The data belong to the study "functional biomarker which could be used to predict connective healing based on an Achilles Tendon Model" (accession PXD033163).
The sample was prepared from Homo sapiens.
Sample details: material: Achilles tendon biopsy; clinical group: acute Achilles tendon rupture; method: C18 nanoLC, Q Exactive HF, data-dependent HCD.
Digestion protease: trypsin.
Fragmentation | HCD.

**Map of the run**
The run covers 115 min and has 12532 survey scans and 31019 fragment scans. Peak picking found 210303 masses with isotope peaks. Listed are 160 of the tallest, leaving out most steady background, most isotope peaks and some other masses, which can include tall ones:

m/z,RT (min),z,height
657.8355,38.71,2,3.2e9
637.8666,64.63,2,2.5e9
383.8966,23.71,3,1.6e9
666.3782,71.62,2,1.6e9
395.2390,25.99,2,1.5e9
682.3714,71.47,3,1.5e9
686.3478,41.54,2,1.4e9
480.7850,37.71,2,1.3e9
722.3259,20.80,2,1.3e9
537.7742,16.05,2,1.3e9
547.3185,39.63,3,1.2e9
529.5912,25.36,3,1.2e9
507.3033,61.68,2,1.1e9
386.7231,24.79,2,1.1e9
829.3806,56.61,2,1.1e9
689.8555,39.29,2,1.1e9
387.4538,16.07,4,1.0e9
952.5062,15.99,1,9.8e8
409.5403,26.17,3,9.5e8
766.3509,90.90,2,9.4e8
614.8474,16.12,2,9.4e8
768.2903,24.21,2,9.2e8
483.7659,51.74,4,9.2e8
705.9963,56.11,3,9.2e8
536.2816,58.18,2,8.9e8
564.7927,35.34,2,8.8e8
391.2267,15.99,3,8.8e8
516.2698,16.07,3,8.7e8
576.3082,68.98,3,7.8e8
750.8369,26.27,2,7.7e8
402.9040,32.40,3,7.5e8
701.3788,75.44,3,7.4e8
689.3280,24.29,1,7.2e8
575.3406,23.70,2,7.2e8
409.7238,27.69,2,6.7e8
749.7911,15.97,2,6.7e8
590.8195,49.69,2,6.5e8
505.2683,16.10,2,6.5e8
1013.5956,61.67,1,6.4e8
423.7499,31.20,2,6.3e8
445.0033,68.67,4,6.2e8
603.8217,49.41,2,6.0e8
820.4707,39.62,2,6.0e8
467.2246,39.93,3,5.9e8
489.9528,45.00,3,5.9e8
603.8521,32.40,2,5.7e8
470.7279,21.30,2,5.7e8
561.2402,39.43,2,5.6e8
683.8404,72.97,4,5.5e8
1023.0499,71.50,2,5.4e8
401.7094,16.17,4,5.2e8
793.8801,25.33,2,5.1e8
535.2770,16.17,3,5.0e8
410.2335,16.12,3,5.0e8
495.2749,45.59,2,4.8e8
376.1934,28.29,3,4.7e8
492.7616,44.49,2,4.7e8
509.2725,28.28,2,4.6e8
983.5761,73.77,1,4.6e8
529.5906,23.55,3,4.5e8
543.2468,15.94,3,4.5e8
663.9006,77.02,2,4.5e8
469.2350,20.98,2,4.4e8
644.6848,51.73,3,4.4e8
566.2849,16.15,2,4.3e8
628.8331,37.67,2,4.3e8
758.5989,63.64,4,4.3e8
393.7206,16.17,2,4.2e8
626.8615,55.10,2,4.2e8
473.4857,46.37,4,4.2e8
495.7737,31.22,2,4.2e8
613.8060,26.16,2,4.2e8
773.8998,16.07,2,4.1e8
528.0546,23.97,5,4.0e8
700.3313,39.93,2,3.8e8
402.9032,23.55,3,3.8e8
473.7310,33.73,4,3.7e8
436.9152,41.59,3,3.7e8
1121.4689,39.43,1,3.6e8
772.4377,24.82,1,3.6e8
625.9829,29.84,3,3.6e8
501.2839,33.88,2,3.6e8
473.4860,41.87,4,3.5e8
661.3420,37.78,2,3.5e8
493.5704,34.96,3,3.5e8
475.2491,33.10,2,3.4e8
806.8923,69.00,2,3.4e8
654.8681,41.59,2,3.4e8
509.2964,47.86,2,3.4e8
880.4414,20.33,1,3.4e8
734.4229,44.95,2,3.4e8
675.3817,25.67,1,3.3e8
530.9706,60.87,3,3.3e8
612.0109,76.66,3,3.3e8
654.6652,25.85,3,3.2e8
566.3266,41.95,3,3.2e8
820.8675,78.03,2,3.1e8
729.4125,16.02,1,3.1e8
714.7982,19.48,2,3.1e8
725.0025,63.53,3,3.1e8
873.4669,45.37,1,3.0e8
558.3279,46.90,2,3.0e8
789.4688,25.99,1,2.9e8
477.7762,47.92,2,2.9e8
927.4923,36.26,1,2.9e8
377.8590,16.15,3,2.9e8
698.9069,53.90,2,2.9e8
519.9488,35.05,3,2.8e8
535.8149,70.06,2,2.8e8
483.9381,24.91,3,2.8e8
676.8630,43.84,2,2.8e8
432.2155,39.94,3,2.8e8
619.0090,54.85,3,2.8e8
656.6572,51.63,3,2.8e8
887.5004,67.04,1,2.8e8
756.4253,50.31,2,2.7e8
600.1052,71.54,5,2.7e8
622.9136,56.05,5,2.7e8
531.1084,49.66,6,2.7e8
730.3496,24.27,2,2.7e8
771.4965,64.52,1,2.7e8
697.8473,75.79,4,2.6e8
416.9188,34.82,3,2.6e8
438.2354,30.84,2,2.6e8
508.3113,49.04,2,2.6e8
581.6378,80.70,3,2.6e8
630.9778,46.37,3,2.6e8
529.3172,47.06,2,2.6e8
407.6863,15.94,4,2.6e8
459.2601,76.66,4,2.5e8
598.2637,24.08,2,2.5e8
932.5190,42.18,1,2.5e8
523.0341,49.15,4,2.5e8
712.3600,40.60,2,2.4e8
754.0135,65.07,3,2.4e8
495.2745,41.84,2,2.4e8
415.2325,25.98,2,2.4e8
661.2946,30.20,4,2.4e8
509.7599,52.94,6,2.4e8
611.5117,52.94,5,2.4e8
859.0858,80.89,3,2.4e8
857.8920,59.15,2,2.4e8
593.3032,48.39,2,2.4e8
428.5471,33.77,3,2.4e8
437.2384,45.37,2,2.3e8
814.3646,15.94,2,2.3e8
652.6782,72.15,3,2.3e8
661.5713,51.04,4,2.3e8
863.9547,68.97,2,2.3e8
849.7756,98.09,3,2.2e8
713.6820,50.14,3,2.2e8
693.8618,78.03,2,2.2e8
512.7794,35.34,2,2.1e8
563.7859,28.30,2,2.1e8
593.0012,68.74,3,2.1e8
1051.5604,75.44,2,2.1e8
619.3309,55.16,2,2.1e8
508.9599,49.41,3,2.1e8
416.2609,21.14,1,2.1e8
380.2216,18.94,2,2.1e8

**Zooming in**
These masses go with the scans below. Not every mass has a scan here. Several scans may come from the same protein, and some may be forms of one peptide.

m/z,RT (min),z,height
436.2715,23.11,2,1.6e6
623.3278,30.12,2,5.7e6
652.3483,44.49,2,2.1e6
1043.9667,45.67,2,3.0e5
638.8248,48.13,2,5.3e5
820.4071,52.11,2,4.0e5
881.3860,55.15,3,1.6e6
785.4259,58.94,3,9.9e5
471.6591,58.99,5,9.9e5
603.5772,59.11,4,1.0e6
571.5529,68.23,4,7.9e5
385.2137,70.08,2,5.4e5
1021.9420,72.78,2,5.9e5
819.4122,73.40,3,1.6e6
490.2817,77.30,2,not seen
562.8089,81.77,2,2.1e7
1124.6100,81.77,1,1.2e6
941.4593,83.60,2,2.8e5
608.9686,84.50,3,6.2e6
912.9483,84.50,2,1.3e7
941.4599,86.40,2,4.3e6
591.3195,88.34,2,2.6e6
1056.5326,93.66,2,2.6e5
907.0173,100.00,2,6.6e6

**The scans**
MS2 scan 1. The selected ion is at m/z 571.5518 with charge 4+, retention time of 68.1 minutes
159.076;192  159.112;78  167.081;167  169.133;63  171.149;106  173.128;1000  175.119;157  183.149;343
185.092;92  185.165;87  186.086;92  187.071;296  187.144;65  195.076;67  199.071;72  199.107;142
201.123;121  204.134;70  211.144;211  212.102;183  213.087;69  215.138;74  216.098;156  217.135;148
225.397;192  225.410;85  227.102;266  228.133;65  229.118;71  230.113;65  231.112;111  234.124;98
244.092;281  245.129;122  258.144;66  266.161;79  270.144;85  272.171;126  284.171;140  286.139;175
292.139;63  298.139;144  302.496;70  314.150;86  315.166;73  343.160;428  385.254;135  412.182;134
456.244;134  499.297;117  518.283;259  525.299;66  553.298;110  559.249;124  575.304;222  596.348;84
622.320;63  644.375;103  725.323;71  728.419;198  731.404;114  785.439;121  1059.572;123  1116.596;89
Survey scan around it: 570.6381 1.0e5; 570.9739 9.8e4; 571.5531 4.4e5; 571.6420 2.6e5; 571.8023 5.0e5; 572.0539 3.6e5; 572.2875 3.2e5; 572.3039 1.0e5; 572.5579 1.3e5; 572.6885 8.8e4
Annotation: y2+ +HK at 284.171, y4+ +PH at 518.283, y6+ +PL at 728.419, y9+ +PSF at 1059.572, b2+ +[+57.0215]-GE at 244.092, b3+ +V at 343.160, b4+ +L at 456.244, b5+ +P at 553.298, y2-H2O+ at 266.161, a2+ at 216.098, a3+ at 315.166, a5+ at 525.299, internal PEA at 298.139, internal PEAN at 412.182, internal PEANF at 559.249, internal PLPEAN at 622.320
Putative peptide: [+57.0215]-GEVLPLPEANFPSFPLPHHK (prob. 0.35) or something else (prob. 0.65)

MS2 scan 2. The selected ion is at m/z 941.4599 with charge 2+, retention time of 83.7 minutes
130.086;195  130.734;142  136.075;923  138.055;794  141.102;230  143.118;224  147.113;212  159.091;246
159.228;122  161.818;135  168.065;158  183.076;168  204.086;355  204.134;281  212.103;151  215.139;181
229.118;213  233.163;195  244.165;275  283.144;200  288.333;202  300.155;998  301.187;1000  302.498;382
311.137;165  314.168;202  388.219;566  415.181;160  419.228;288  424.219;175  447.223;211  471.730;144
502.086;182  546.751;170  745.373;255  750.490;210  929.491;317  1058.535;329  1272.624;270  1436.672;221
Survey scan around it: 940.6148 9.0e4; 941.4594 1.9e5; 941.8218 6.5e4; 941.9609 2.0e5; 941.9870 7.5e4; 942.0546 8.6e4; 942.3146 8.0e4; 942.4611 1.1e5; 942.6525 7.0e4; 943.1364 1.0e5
Annotation: y1+ +K[+57.0215] at 204.134, y2+ +P at 301.187, y3+ +S at 388.219, y6+ +DLE at 745.373, y8+ +AL at 929.491, y9+ +E at 1058.535, y11+ +DV at 1272.624, b3+ +ADL at 300.155, b4+ +F at 447.223, a4+ at 419.228, internal DL at 229.118, internal FY-CO at 283.144, internal FY at 311.137, internal EAL at 314.168, internal DVEA at 415.181, Y immonium at 136.075
Putative peptide: ADLFYDVEALDLESPK[+57.0215] (prob. 0.65) or something else (prob. 0.35)

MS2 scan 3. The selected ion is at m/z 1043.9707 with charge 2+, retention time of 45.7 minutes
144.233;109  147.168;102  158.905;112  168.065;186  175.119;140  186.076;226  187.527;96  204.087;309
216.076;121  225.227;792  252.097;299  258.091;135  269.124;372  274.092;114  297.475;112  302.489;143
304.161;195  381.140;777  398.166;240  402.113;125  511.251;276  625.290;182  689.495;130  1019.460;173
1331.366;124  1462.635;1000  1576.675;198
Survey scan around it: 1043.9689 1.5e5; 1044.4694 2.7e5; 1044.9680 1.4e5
Annotation: no ion series assigned
Putative peptide: unassigned

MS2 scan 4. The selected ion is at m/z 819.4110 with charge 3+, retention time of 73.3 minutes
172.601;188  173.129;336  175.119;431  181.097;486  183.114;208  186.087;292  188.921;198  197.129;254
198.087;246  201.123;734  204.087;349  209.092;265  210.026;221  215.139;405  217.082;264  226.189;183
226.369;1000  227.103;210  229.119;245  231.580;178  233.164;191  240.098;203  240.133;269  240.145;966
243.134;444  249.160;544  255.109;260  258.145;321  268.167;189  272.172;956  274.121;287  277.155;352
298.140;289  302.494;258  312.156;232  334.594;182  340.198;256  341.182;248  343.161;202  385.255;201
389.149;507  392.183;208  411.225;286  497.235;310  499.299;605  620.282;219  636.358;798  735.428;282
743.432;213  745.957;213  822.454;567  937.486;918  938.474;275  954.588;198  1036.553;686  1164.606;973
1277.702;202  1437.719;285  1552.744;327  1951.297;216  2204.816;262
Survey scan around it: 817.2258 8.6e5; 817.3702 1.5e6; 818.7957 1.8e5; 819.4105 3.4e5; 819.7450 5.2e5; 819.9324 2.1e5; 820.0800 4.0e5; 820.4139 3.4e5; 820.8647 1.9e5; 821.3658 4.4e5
Annotation: y1+ +R at 175.119, y2+ +P at 272.172, y3+ +L at 385.255, y4+ +N at 499.299, y5+ +H at 636.358, y6+ +V at 735.428, y7+ +S at 822.454, y8+ +D at 937.486, y9+ +V at 1036.553, y10+ +Q at 1164.606, y11+ +I at 1277.702, y12+ +C[+57.0215] at 1437.719, y13+ +D at 1552.744, b3+ +GAG at 186.087, b4-H2O+ at 255.109, b6-H2O+ at 497.235, internal GSL-H2O at 240.133, internal GSL at 258.145, internal QVD at 343.161, internal LDC[+57.0215] at 389.149, internal YLD at 392.183
Putative peptide: GAGSLELYLDC[+57.0215]IQVDSVHNLPR (prob. 0.99)

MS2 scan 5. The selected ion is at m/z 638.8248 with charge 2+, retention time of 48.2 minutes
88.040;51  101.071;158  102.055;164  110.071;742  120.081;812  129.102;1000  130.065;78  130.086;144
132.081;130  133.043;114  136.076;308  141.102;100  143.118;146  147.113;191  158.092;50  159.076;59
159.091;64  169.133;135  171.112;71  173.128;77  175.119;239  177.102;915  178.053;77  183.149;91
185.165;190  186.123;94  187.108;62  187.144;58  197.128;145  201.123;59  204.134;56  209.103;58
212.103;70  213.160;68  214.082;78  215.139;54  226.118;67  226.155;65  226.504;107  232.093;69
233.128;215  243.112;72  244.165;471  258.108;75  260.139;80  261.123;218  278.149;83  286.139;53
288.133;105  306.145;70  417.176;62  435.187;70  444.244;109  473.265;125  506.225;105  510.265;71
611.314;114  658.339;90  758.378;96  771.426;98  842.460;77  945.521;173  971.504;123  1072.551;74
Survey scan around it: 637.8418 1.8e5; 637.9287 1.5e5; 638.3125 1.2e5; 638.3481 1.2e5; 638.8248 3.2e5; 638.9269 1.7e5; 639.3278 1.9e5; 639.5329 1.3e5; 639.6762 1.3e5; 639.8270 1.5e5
Annotation: y1+ +K at 147.113, y2+ +P at 244.165, y4+ +AE at 444.244, y6+ +VD at 658.339, y7+ +I at 771.426, y8+ +A at 842.460, y9+ +E at 971.504, y10+ +T at 1072.551, b2+ +[+57.0215]-FT at 306.145, b3+ +E at 435.187, b4+ +A at 506.225, y1-H2O+ at 129.102, y1-NH3+ at 130.086, y2-H2O+ at 226.155, b2-H2O+ at 288.133, b3-H2O+ at 417.176, a1+ at 177.102, a2+ at 278.149, internal VDA at 286.139, D immonium at 88.040, E immonium at 102.055, F immonium at 120.081
Putative peptide: [+57.0215]-FTEAIVDAEPK (prob. 0.85) or something else (prob. 0.15)

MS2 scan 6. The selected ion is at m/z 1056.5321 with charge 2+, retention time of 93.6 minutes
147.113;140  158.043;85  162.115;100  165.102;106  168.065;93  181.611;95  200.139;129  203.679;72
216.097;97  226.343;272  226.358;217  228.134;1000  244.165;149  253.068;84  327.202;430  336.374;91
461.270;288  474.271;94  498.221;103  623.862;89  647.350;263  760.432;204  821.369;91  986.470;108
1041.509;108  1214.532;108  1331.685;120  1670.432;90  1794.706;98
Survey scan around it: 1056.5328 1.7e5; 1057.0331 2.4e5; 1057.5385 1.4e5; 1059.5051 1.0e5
Annotation: y1+ +K at 147.113, y4+ +SNL at 461.270, y5+ +W at 647.350, y6+ +I at 760.432, y11+ at 1331.685, b2+ +[+57.0215]-LG at 228.134, b3+ +V at 327.202, b4+ +F at 474.271, a2+ at 200.139, internal SQ at 216.097
Putative peptide: [+57.0215]-LGVFC[+57.0215]FSQENIIWSNLK (prob. 0.75) or something else (prob. 0.25)

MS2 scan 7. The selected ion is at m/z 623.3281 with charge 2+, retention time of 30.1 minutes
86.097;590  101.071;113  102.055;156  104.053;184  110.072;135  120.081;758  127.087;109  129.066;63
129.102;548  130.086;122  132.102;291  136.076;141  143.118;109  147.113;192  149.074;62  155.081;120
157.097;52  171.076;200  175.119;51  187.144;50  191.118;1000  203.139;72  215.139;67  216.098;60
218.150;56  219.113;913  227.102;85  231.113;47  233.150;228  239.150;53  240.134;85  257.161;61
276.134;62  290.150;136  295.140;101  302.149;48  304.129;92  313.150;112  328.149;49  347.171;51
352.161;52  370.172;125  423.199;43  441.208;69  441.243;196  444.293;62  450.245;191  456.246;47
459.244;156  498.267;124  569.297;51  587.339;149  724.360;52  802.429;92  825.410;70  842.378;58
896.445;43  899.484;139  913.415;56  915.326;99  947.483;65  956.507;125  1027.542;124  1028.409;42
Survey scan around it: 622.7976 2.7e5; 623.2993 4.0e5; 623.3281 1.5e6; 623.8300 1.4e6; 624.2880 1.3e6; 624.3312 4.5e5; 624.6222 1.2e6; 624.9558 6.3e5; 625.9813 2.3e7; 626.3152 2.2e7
Annotation: y1+ +I at 132.102, y2+ +T at 233.150, y4+ +PE at 459.244, y5+ +K at 587.339, y7+ +SQ at 802.429, y8+ +P at 899.484, y8++ at 450.245, y9+ +G at 956.507, y10+ +A at 1027.542, b2+ +AF at 219.113, b3+ +A at 290.150, b4+ +G at 347.171, y2-H2O+ at 215.139, a2+ at 191.118, internal GP-CO at 127.087, internal AG at 129.066, internal GP at 155.081, internal SQ at 216.098, internal PE at 227.102, internal QK at 257.161, internal FAG at 276.134, internal PSQ-H2O at 295.140, internal PSQ at 313.150, internal PET at 328.149, internal GPSQ at 370.172, internal PSQK at 441.243, internal KPET at 456.246, L/I immonium at 86.097, Q immonium at 101.071, E immonium at 102.055, F immonium at 120.081
Putative peptide: AFAGPSQKPETI (prob. 0.99)

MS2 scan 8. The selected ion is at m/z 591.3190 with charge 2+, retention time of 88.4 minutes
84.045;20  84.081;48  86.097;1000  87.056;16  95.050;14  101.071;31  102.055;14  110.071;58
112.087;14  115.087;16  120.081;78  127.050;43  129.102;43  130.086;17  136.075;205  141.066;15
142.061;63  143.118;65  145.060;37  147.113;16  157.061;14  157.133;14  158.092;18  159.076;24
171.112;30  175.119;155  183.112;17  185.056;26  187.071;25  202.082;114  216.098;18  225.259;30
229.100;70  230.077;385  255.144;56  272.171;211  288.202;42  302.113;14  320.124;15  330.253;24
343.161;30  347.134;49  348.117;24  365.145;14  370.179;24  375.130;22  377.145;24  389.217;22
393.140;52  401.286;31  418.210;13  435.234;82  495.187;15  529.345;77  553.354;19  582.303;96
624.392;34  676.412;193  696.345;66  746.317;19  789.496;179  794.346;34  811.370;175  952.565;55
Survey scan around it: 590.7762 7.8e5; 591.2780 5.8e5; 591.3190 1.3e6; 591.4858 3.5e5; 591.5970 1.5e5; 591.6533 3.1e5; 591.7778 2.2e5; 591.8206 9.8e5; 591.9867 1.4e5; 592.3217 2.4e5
Annotation: y1+ +R at 175.119, y2+ +L at 288.202, y3+ +L at 401.286, y4+ +Q at 529.345, y5+ +F at 676.412, y6+ +L at 789.496, y7+ +Y at 952.565, b2+ +[+57.0215]-DG at 230.077, b3+ +Y at 393.140, y1-NH3+ at 158.092, b3-H2O+ at 375.130, a1+ at 145.060, a2+ at 202.082, a3+ at 365.145, internal LFQ at 389.217, Q-NH3 immonium at 84.045, L/I immonium at 86.097, Q immonium at 101.071, R-NH3 immonium at 112.087, F immonium at 120.081, Y immonium at 136.075
Putative peptide: [+57.0215]-DGYLFQLLR (prob. 0.60) or D[+57.0215]GYLFQLLR (prob. 0.10) or something else (prob. 0.30)

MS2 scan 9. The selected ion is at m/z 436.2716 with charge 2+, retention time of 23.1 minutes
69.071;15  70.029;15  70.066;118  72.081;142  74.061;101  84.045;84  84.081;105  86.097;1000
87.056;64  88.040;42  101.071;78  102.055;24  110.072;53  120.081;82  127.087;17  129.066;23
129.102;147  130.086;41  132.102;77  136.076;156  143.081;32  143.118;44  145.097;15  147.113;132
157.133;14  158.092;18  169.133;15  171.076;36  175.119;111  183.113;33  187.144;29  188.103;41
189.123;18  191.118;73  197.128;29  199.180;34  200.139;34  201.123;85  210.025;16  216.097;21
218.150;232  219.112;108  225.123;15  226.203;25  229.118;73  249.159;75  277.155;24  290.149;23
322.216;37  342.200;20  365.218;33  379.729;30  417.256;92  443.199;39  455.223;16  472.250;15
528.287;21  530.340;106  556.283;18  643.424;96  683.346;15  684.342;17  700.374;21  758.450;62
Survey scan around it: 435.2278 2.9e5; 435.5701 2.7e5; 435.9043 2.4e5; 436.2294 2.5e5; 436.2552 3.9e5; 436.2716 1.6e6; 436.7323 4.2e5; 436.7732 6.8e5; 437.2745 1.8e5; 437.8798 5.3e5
Annotation: y1+ +R at 175.119, y3+ +NK at 417.256, y4+ +I at 530.340, y5+ +L at 643.424, y5++ at 322.216, y6+ +D at 758.450, y6++ at 379.729, b2+ +LD at 229.118, b3+ +L at 342.200, y1-NH3+ at 158.092, a2+ at 201.123, K-NH3 immonium at 84.081, L/I immonium at 86.097, N immonium at 87.056, D immonium at 88.040
Putative peptide: LDLINKR (prob. 0.95)

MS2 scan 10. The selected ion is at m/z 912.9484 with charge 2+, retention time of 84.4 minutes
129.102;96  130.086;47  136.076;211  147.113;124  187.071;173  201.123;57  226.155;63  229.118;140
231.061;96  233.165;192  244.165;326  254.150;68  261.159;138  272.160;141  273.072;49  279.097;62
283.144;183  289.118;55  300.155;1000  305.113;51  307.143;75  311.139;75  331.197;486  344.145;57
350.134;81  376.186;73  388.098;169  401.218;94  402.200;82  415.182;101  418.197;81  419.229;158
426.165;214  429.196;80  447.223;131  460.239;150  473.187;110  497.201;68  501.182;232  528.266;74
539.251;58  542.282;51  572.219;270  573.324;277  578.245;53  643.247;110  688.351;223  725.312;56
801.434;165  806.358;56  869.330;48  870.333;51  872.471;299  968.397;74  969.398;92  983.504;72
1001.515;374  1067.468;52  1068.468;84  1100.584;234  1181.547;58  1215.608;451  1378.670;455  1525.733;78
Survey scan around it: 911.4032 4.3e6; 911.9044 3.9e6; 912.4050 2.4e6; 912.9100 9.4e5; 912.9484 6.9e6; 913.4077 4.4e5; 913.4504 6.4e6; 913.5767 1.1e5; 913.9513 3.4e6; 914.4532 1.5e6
Annotation: y1+ +K at 147.113, y2+ +P at 244.165, y3+ +S at 331.197, y4+ +E at 460.239, y5+ +L at 573.324, y6+ +D at 688.351, y7+ +L at 801.434, y8+ +A at 872.471, y9+ +E at 1001.515, y10+ +V at 1100.584, y11+ +D at 1215.608, y12+ +Y at 1378.670, y13+ +F at 1525.733, b2+ +AD at 187.071, b3+ +L at 300.155, b4+ +F at 447.223, b6+ +YD at 725.312, y1-H2O+ at 129.102, y1-NH3+ at 130.086, y2-H2O+ at 226.155, y9-H2O+ at 983.504, y10-NH3++ at 542.282, a3+ at 272.160, a4+ at 419.229, internal DL-CO at 201.123, internal DL at 229.118, internal LF-CO at 233.165, internal LF at 261.159, internal YD at 279.097, internal FY-CO at 283.144, internal FY at 311.139, internal DVE at 344.145, internal DLF at 376.186, internal DVEA at 415.182, internal FYD at 426.165, internal EALD at 429.196, internal DLFY at 539.251, Y immonium at 136.076
Putative peptide: ADLFYDVEALDLESPK (prob. 0.99)

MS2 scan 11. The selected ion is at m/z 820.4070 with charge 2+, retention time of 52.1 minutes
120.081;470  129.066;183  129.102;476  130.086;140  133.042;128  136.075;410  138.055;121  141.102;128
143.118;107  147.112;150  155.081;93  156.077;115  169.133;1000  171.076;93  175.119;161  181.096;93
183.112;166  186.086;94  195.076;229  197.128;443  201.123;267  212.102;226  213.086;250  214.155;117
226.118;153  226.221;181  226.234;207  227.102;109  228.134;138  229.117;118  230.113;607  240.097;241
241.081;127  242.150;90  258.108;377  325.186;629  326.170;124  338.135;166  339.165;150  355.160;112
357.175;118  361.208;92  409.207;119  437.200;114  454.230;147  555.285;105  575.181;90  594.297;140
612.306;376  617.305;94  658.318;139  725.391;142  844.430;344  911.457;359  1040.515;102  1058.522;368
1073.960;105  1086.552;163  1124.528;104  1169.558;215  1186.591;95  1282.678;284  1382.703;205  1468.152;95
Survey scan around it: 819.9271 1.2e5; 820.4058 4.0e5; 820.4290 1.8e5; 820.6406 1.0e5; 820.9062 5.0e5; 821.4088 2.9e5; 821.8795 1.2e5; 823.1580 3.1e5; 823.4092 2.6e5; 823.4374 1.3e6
Annotation: y3+ +TQI at 361.208, y5+ +GH at 555.285, y6+ +G at 612.306, y7+ +I at 725.391, y9+ +GE at 911.457, y10+ +F at 1058.522, y11+ +Q at 1186.591, y13+ +PV at 1382.703, b2+ +QE at 258.108, b3+ +P at 355.160, b4+ +V at 454.230, y2-H2O+ at 242.150, y6-H2O+ at 594.297, y10-H2O+ at 1040.515, y11-NH3+ at 1169.558, b2-H2O+ at 240.097, b2-NH3+ at 241.081, b3-NH3+ at 338.135, b4-NH3+ at 437.200, b11-H2O+ at 1124.528, a2+ at 230.113, internal IGG at 228.134, internal PVQ at 325.186, internal EPV at 326.170, internal GEIG at 357.175, internal PVQFGE at 658.318, F immonium at 120.081
Putative peptide: QEPVQFGEIGGHTQI (prob. 0.99)

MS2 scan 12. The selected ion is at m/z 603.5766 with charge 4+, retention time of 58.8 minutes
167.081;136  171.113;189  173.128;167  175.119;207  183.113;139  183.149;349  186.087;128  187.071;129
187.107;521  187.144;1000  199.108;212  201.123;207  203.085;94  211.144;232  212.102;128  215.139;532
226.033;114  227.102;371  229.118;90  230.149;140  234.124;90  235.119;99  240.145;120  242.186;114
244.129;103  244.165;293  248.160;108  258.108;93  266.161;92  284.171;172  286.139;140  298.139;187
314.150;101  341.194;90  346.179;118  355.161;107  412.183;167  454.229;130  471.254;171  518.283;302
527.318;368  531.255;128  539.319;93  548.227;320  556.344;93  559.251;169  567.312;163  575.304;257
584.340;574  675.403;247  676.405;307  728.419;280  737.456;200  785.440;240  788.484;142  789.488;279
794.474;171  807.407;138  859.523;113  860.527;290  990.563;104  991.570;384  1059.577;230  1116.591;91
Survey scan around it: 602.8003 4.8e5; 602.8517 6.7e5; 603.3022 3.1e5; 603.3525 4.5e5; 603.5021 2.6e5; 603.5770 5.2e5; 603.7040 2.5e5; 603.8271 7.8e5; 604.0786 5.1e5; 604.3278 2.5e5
Annotation: y2+ +HK at 284.171, y4+ +PH at 518.283, y6+ +PL at 728.419, y9+ +PSF at 1059.577, b4+ at 471.254, b5+ +L at 584.340, b7+ +PL at 794.474, y2-H2O+ at 266.161, b3-NH3+ at 355.161, b4-NH3+ at 454.229, b5-NH3+ at 567.312, a5+ at 556.344
Putative peptide: K[+57.0215]GEVLPLPEANFPSFPLPHHK (prob. 0.15) or [+57.0215]-KGEVLPLPEANFPSFPLPHHK (prob. 0.15) or KGE[+57.0215]VLPLPEANFPSFPLPHHK (prob. 0.10) or something else (prob. 0.60)

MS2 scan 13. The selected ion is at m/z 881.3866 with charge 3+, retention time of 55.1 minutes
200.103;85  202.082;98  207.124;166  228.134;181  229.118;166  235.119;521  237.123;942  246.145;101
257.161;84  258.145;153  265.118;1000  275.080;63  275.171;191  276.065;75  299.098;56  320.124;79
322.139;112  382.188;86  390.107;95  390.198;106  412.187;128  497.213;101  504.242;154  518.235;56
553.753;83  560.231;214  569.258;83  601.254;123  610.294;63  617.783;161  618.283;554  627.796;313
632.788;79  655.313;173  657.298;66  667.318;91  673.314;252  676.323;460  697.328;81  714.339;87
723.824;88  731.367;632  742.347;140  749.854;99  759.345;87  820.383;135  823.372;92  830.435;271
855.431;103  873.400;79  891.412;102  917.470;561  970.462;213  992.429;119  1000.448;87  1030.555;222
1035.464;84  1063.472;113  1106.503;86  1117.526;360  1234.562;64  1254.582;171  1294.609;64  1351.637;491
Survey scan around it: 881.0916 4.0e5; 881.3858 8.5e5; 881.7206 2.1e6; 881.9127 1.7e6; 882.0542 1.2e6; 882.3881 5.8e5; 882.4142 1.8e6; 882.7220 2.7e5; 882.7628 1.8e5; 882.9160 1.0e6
Annotation: y2+ +QK at 275.171, y3+ +D at 390.198, y4+ +N at 504.242, y5+ +N at 618.283, y6+ +L at 731.367, y7+ +V at 830.435, y8+ +S at 917.470, y9+ +L at 1030.555, b2+ +NS at 202.082, b5+ +DKD at 560.231, b6+ +I at 673.314, b7+ +F at 820.383, b9+ +GD at 992.429, b10+ +A at 1063.472, y2-H2O+ at 257.161, y2-NH3+ at 258.145, y5-NH3+ at 601.254, y6-NH3+ at 714.339, b3-H2O+ at 299.098, internal FGD at 320.124, internal C[+57.0215]DN at 390.107
Putative peptide: NSDKDIFGDAC[+57.0215]DNC[+57.0215]LSVLNNDQK (prob. 0.99)

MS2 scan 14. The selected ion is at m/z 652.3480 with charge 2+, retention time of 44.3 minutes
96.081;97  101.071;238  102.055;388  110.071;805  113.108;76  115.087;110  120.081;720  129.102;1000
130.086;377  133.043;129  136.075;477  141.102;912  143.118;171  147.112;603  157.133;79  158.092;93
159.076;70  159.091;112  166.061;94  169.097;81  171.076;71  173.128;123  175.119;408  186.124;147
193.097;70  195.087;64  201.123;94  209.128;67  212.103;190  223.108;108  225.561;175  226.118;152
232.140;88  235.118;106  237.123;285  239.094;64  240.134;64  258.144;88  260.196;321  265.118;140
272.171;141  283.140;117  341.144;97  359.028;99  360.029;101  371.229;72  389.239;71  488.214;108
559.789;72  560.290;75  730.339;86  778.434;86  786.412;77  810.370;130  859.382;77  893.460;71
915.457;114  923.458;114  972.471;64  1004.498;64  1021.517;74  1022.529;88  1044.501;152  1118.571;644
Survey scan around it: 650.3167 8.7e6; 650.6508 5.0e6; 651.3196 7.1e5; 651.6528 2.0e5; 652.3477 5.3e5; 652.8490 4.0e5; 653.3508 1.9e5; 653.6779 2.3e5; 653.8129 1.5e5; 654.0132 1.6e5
Annotation: y1+ +K at 147.112, y2+ +L at 260.196, y3+ +E at 389.239, y6+ +FLE at 778.434, y7+ +D at 893.460, y8+ +Q at 1021.517, y9+ +P at 1118.571, y9++ at 559.789, b6+ at 786.412, b7+ +E at 915.457, b8+ +E at 1044.501, y1-H2O+ at 129.102, y1-NH3+ at 130.086, y3-H2O+ at 371.229, y8-NH3+ at 1004.498, internal PQD at 341.144, internal PQDF at 488.214, internal PQDFLE at 730.339, Q immonium at 101.071, E immonium at 102.055, F immonium at 120.081, y9++ iso1 at 560.290, y8+ iso1 at 1022.529
Putative peptide: K[+57.0215]PQDFLEELK (prob. 0.50) or [+57.0215]-KPQDFLEELK (prob. 0.40)

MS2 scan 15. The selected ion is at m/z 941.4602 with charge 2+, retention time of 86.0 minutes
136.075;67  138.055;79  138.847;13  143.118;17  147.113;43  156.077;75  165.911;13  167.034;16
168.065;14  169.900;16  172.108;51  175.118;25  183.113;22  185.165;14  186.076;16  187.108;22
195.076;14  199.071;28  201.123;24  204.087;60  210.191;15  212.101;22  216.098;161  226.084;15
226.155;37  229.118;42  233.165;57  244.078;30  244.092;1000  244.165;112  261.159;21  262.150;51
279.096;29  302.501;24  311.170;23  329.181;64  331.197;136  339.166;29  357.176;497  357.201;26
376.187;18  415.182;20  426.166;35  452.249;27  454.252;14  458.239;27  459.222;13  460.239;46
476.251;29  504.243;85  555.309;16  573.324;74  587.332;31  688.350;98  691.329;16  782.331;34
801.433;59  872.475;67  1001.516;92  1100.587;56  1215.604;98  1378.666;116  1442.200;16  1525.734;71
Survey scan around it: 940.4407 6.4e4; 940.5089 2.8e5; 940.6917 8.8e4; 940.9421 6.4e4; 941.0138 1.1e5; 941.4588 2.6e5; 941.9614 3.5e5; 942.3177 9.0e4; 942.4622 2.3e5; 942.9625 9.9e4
Compared with scan 10, this peptide measures about 57.02 Da heavier. The peaks in common include that scan's y6+, y7+, y8+, y9+, y10+, y11+, y12+ and y13+. Moved by the same mass: that scan's b2+ to 244.092, b3+ to 357.176, b4+ to 504.243, b6+ to 782.331.
Annotation: y1+ +K at 147.113, y2+ +P at 244.165, y3+ +S at 331.197, y4+ +E at 460.239, y5+ +L at 573.324, y6+ +D at 688.350, y7+ +L at 801.433, y8+ +A at 872.475, y9+ +E at 1001.516, y10+ +V at 1100.587, y11+ +D at 1215.604, y12+ +Y at 1378.666, y13+ +F at 1525.734, b2+ +[+57.0215]-AD at 244.092, b3+ +L at 357.176, b4+ +F at 504.243, b6+ +YD at 782.331, y2-H2O+ at 226.155, y5-H2O+ at 555.309, b2-H2O+ at 226.084, b3-H2O+ at 339.166, a2+ at 216.098, a3+ at 329.181, a4+ at 476.251, internal DL-CO at 201.123, internal DL at 229.118, internal LF-CO at 233.165, internal LF at 261.159, internal YD at 279.096, internal DLF at 376.187, internal DVEA at 415.182, internal FYD at 426.166, Y immonium at 136.075
Putative peptide: [+57.0215]-ADLFYDVEALDLESPK (prob. 0.70) or something else (prob. 0.30)

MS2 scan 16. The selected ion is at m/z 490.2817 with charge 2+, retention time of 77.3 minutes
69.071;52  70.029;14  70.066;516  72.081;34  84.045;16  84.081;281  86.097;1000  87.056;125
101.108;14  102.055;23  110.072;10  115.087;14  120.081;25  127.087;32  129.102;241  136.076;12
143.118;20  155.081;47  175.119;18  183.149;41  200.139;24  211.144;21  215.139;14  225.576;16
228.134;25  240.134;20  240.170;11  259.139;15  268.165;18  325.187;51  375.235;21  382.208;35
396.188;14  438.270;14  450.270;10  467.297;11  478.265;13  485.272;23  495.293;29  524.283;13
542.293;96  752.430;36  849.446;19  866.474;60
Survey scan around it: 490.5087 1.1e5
Annotation: no ion series assigned
Putative peptide: unidentified

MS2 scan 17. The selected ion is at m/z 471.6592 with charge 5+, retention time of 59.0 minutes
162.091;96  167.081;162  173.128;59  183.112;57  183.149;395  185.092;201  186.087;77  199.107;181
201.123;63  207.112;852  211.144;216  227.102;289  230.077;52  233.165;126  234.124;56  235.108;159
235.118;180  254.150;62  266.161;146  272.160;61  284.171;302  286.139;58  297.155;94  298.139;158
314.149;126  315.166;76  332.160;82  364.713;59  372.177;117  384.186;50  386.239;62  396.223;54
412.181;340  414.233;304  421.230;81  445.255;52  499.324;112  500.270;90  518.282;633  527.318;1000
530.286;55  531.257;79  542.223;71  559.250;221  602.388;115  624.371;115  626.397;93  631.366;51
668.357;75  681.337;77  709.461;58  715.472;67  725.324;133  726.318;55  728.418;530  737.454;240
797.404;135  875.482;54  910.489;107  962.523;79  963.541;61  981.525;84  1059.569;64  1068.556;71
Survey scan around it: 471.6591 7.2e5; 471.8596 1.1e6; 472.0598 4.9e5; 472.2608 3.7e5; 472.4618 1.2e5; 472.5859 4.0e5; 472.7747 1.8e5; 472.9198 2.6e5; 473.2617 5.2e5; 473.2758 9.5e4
Annotation: y2+ +HK at 284.171, y3+ +H at 421.230, y4+ +P at 518.282, y5+ +L at 631.366, y6+ +P at 728.418, y6++ at 364.713, y7+ +F at 875.482, y8+ +S at 962.523, y9+ +P at 1059.569, y9++ at 530.286, b3+ +KGE at 315.166, b4+ +V at 414.233, b5+ +L at 527.318, b6+ +P at 624.371, b7+ +L at 737.454, b9+ +PE at 963.541, y2-H2O+ at 266.161, y4-H2O+ at 500.270, b3-H2O+ at 297.155, b3-NH3+ at 298.139, b4-H2O+ at 396.223, b4-NH3++ at 199.107, b17-NH3++ at 910.489, a4+ at 386.239, a5+ at 499.324, a7+ at 709.461, internal PS-H2O at 167.081, internal LP-CO at 183.149, internal PS at 185.092, internal AN at 186.087, internal SF-CO at 207.112, internal LP at 211.144, internal PE at 227.102, internal SF at 235.108, internal PH at 235.118, internal GEV at 286.139, internal FPS-H2O at 314.149, internal FPS at 332.160, internal PHH at 372.177, internal PEAN at 412.181, internal PLPH at 445.255, internal PEANF at 559.250
Putative peptide: KGEVLPLPEANFPSFPLPHHK (prob. 0.99)

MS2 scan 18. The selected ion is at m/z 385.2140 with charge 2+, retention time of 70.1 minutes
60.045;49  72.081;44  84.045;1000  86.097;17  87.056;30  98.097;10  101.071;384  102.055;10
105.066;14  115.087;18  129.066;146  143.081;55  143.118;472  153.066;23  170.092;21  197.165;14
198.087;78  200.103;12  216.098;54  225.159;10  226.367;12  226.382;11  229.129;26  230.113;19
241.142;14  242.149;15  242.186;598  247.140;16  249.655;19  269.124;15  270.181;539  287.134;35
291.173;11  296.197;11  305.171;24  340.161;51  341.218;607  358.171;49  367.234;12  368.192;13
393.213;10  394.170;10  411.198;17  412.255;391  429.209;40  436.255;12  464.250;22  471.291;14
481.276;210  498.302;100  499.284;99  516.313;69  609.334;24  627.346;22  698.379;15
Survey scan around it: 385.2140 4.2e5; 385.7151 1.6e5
Annotation: y3+ +PPK at 341.218, y7+ at 698.379, b2+ +AG at 129.066, b5+ +KDG at 429.209, b5-H2O+ at 411.198, a2+ at 101.071, internal GKDG at 358.171
Putative peptide: AGKDGPPK (prob. 0.65) or something else (prob. 0.35)

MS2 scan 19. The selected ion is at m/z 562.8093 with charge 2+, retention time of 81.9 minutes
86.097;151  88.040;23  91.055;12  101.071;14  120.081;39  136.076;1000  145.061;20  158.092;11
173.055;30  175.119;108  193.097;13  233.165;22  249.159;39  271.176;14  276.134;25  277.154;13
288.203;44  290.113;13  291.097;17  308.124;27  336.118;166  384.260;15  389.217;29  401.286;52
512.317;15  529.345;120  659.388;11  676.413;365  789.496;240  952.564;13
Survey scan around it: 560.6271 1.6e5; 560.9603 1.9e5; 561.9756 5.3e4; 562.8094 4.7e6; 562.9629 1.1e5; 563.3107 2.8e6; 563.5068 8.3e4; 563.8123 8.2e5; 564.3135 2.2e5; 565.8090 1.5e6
Annotation: y1+ +R at 175.119, y2+ +L at 288.203, y3+ +L at 401.286, y4+ +Q at 529.345, y5+ +F at 676.413, y6+ +L at 789.496, y7+ +Y at 952.564, b2+ +DG at 173.055, b3+ +Y at 336.118, y1-NH3+ at 158.092, y2-NH3+ at 271.176, y3-NH3+ at 384.260, y4-NH3+ at 512.317, y5-NH3+ at 659.388, a1+ at 88.040, a2+ at 145.061, a3+ at 308.124, internal YL-CO at 249.159, internal FQ at 276.134, internal YL at 277.154, internal LFQ at 389.217, L/I immonium at 86.097, Q immonium at 101.071, F immonium at 120.081, Y immonium at 136.076
Putative peptide: DGYLFQLLR (prob. 0.99)

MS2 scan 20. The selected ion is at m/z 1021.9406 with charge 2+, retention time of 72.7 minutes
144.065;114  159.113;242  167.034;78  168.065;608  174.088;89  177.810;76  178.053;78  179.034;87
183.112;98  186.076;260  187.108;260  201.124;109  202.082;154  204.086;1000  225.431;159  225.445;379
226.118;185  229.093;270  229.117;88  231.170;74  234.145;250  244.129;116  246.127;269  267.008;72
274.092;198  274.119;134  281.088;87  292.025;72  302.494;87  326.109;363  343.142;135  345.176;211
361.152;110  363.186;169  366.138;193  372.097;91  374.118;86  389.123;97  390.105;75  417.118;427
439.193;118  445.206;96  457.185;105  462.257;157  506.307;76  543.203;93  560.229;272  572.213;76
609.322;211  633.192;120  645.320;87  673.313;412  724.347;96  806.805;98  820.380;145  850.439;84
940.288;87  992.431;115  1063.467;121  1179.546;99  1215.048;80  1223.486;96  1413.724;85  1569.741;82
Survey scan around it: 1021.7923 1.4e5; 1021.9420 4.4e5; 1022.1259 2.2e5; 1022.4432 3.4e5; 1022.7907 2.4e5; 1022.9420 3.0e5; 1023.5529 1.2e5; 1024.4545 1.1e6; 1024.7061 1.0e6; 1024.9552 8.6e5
Against scan 13, the neutral mass is about 599.27 Da lighter. Shared peaks include scan 13's b2+, b5+, b6+, b7+, b9+ and b10+. Moved by the same mass: scan 13's y7+ to 231.170 (y2+ here).
Annotation: y2+ +VL at 231.170, b2+ +NS at 202.082, b4+ +DK at 445.206, b5+ +D at 560.229, b6+ +I at 673.313, b7+ +F at 820.380, b9+ +GD at 992.431, b10+ +A at 1063.467, b11+ +C[+57.0215] at 1223.486, b14++ +DNC[+57.0215] at 806.805, b5-NH3+ at 543.203, a2+ at 174.088, a6+ at 645.320
Putative peptide: NSDKDIFGDAC[+57.0215]DNC[+57.0215]LSVL (prob. 0.99)

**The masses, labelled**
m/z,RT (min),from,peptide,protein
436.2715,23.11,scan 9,LDLINKR,HRG
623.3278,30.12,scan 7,AFAGPSQKPETI,THBS4
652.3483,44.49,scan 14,K[+57.0215]PQDFLEELK (site uncertain),THBS4
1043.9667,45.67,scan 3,unlabelled,-
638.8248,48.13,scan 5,[+57.0215]-FTEAIVDAEPK,ABI3BP
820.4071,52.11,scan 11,QEPVQFGEIGGHTQI,ABI3BP
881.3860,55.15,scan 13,NSDKDIFGDAC[+57.0215]DNC[+57.0215]LSVLNNDQK,THBS4
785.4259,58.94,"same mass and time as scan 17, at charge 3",KGEVLPLPEANFPSFPLPHHK,HRG
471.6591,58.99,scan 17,KGEVLPLPEANFPSFPLPHHK,HRG
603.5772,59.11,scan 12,K[+57.0215]GEVLPLPEANFPSFPLPHHK (only a guess),"HRG, if the peptide is right"
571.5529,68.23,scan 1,[+57.0215]-GEVLPLPEANFPSFPLPHHK (only a guess),"HRG, if the peptide is right"
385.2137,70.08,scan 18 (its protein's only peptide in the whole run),AGKDGPPK (uncertain),"UBE2O, if the peptide is right (rests on one peptide)"
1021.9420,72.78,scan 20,NSDKDIFGDAC[+57.0215]DNC[+57.0215]LSVL,THBS4
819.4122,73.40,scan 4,GAGSLELYLDC[+57.0215]IQVDSVHNLPR,THBS4
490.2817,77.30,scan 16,unlabelled,-
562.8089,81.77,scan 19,DGYLFQLLR,HRG
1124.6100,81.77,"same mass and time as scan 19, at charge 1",DGYLFQLLR,HRG
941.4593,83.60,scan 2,ADLFYDVEALDLESPK[+57.0215] (uncertain),"HRG, if the peptide is right"
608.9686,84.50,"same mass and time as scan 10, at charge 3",ADLFYDVEALDLESPK,HRG
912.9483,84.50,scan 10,ADLFYDVEALDLESPK,HRG
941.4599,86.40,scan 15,[+57.0215]-ADLFYDVEALDLESPK (uncertain),"HRG, if the peptide is right"
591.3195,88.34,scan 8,[+57.0215]-DGYLFQLLR (uncertain),"HRG, if the peptide is right"
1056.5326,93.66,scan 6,[+57.0215]-LGVFC[+57.0215]FSQENIIWSNLK (uncertain),"THBS4, if the peptide is right"
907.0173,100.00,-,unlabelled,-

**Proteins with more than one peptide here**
- Scans 4, 7, 13, 14 and 20: 5 peptides of Thrombospondin-4 (THBS4, P35443). These scans cover residues 137-170, 178-187 and 533-555 of its 961 residues. Scan 6 may belong here too.
- Scans 5 and 11: 2 peptides of Target of Nesh-SH3 (ABI3BP, Q7Z7G0). These scans cover residues 81-91 and 1038-1052 of its 1068 residues.
- Scans 9, 10, 17 and 19: 4 peptides of Histidine-rich glycoprotein (HRG, P04196). These scans cover residues 35-41, 44-52, 220-235 and 466-486 of its 525 residues. Scans 1, 2, 8, 12 and 15 may belong here too.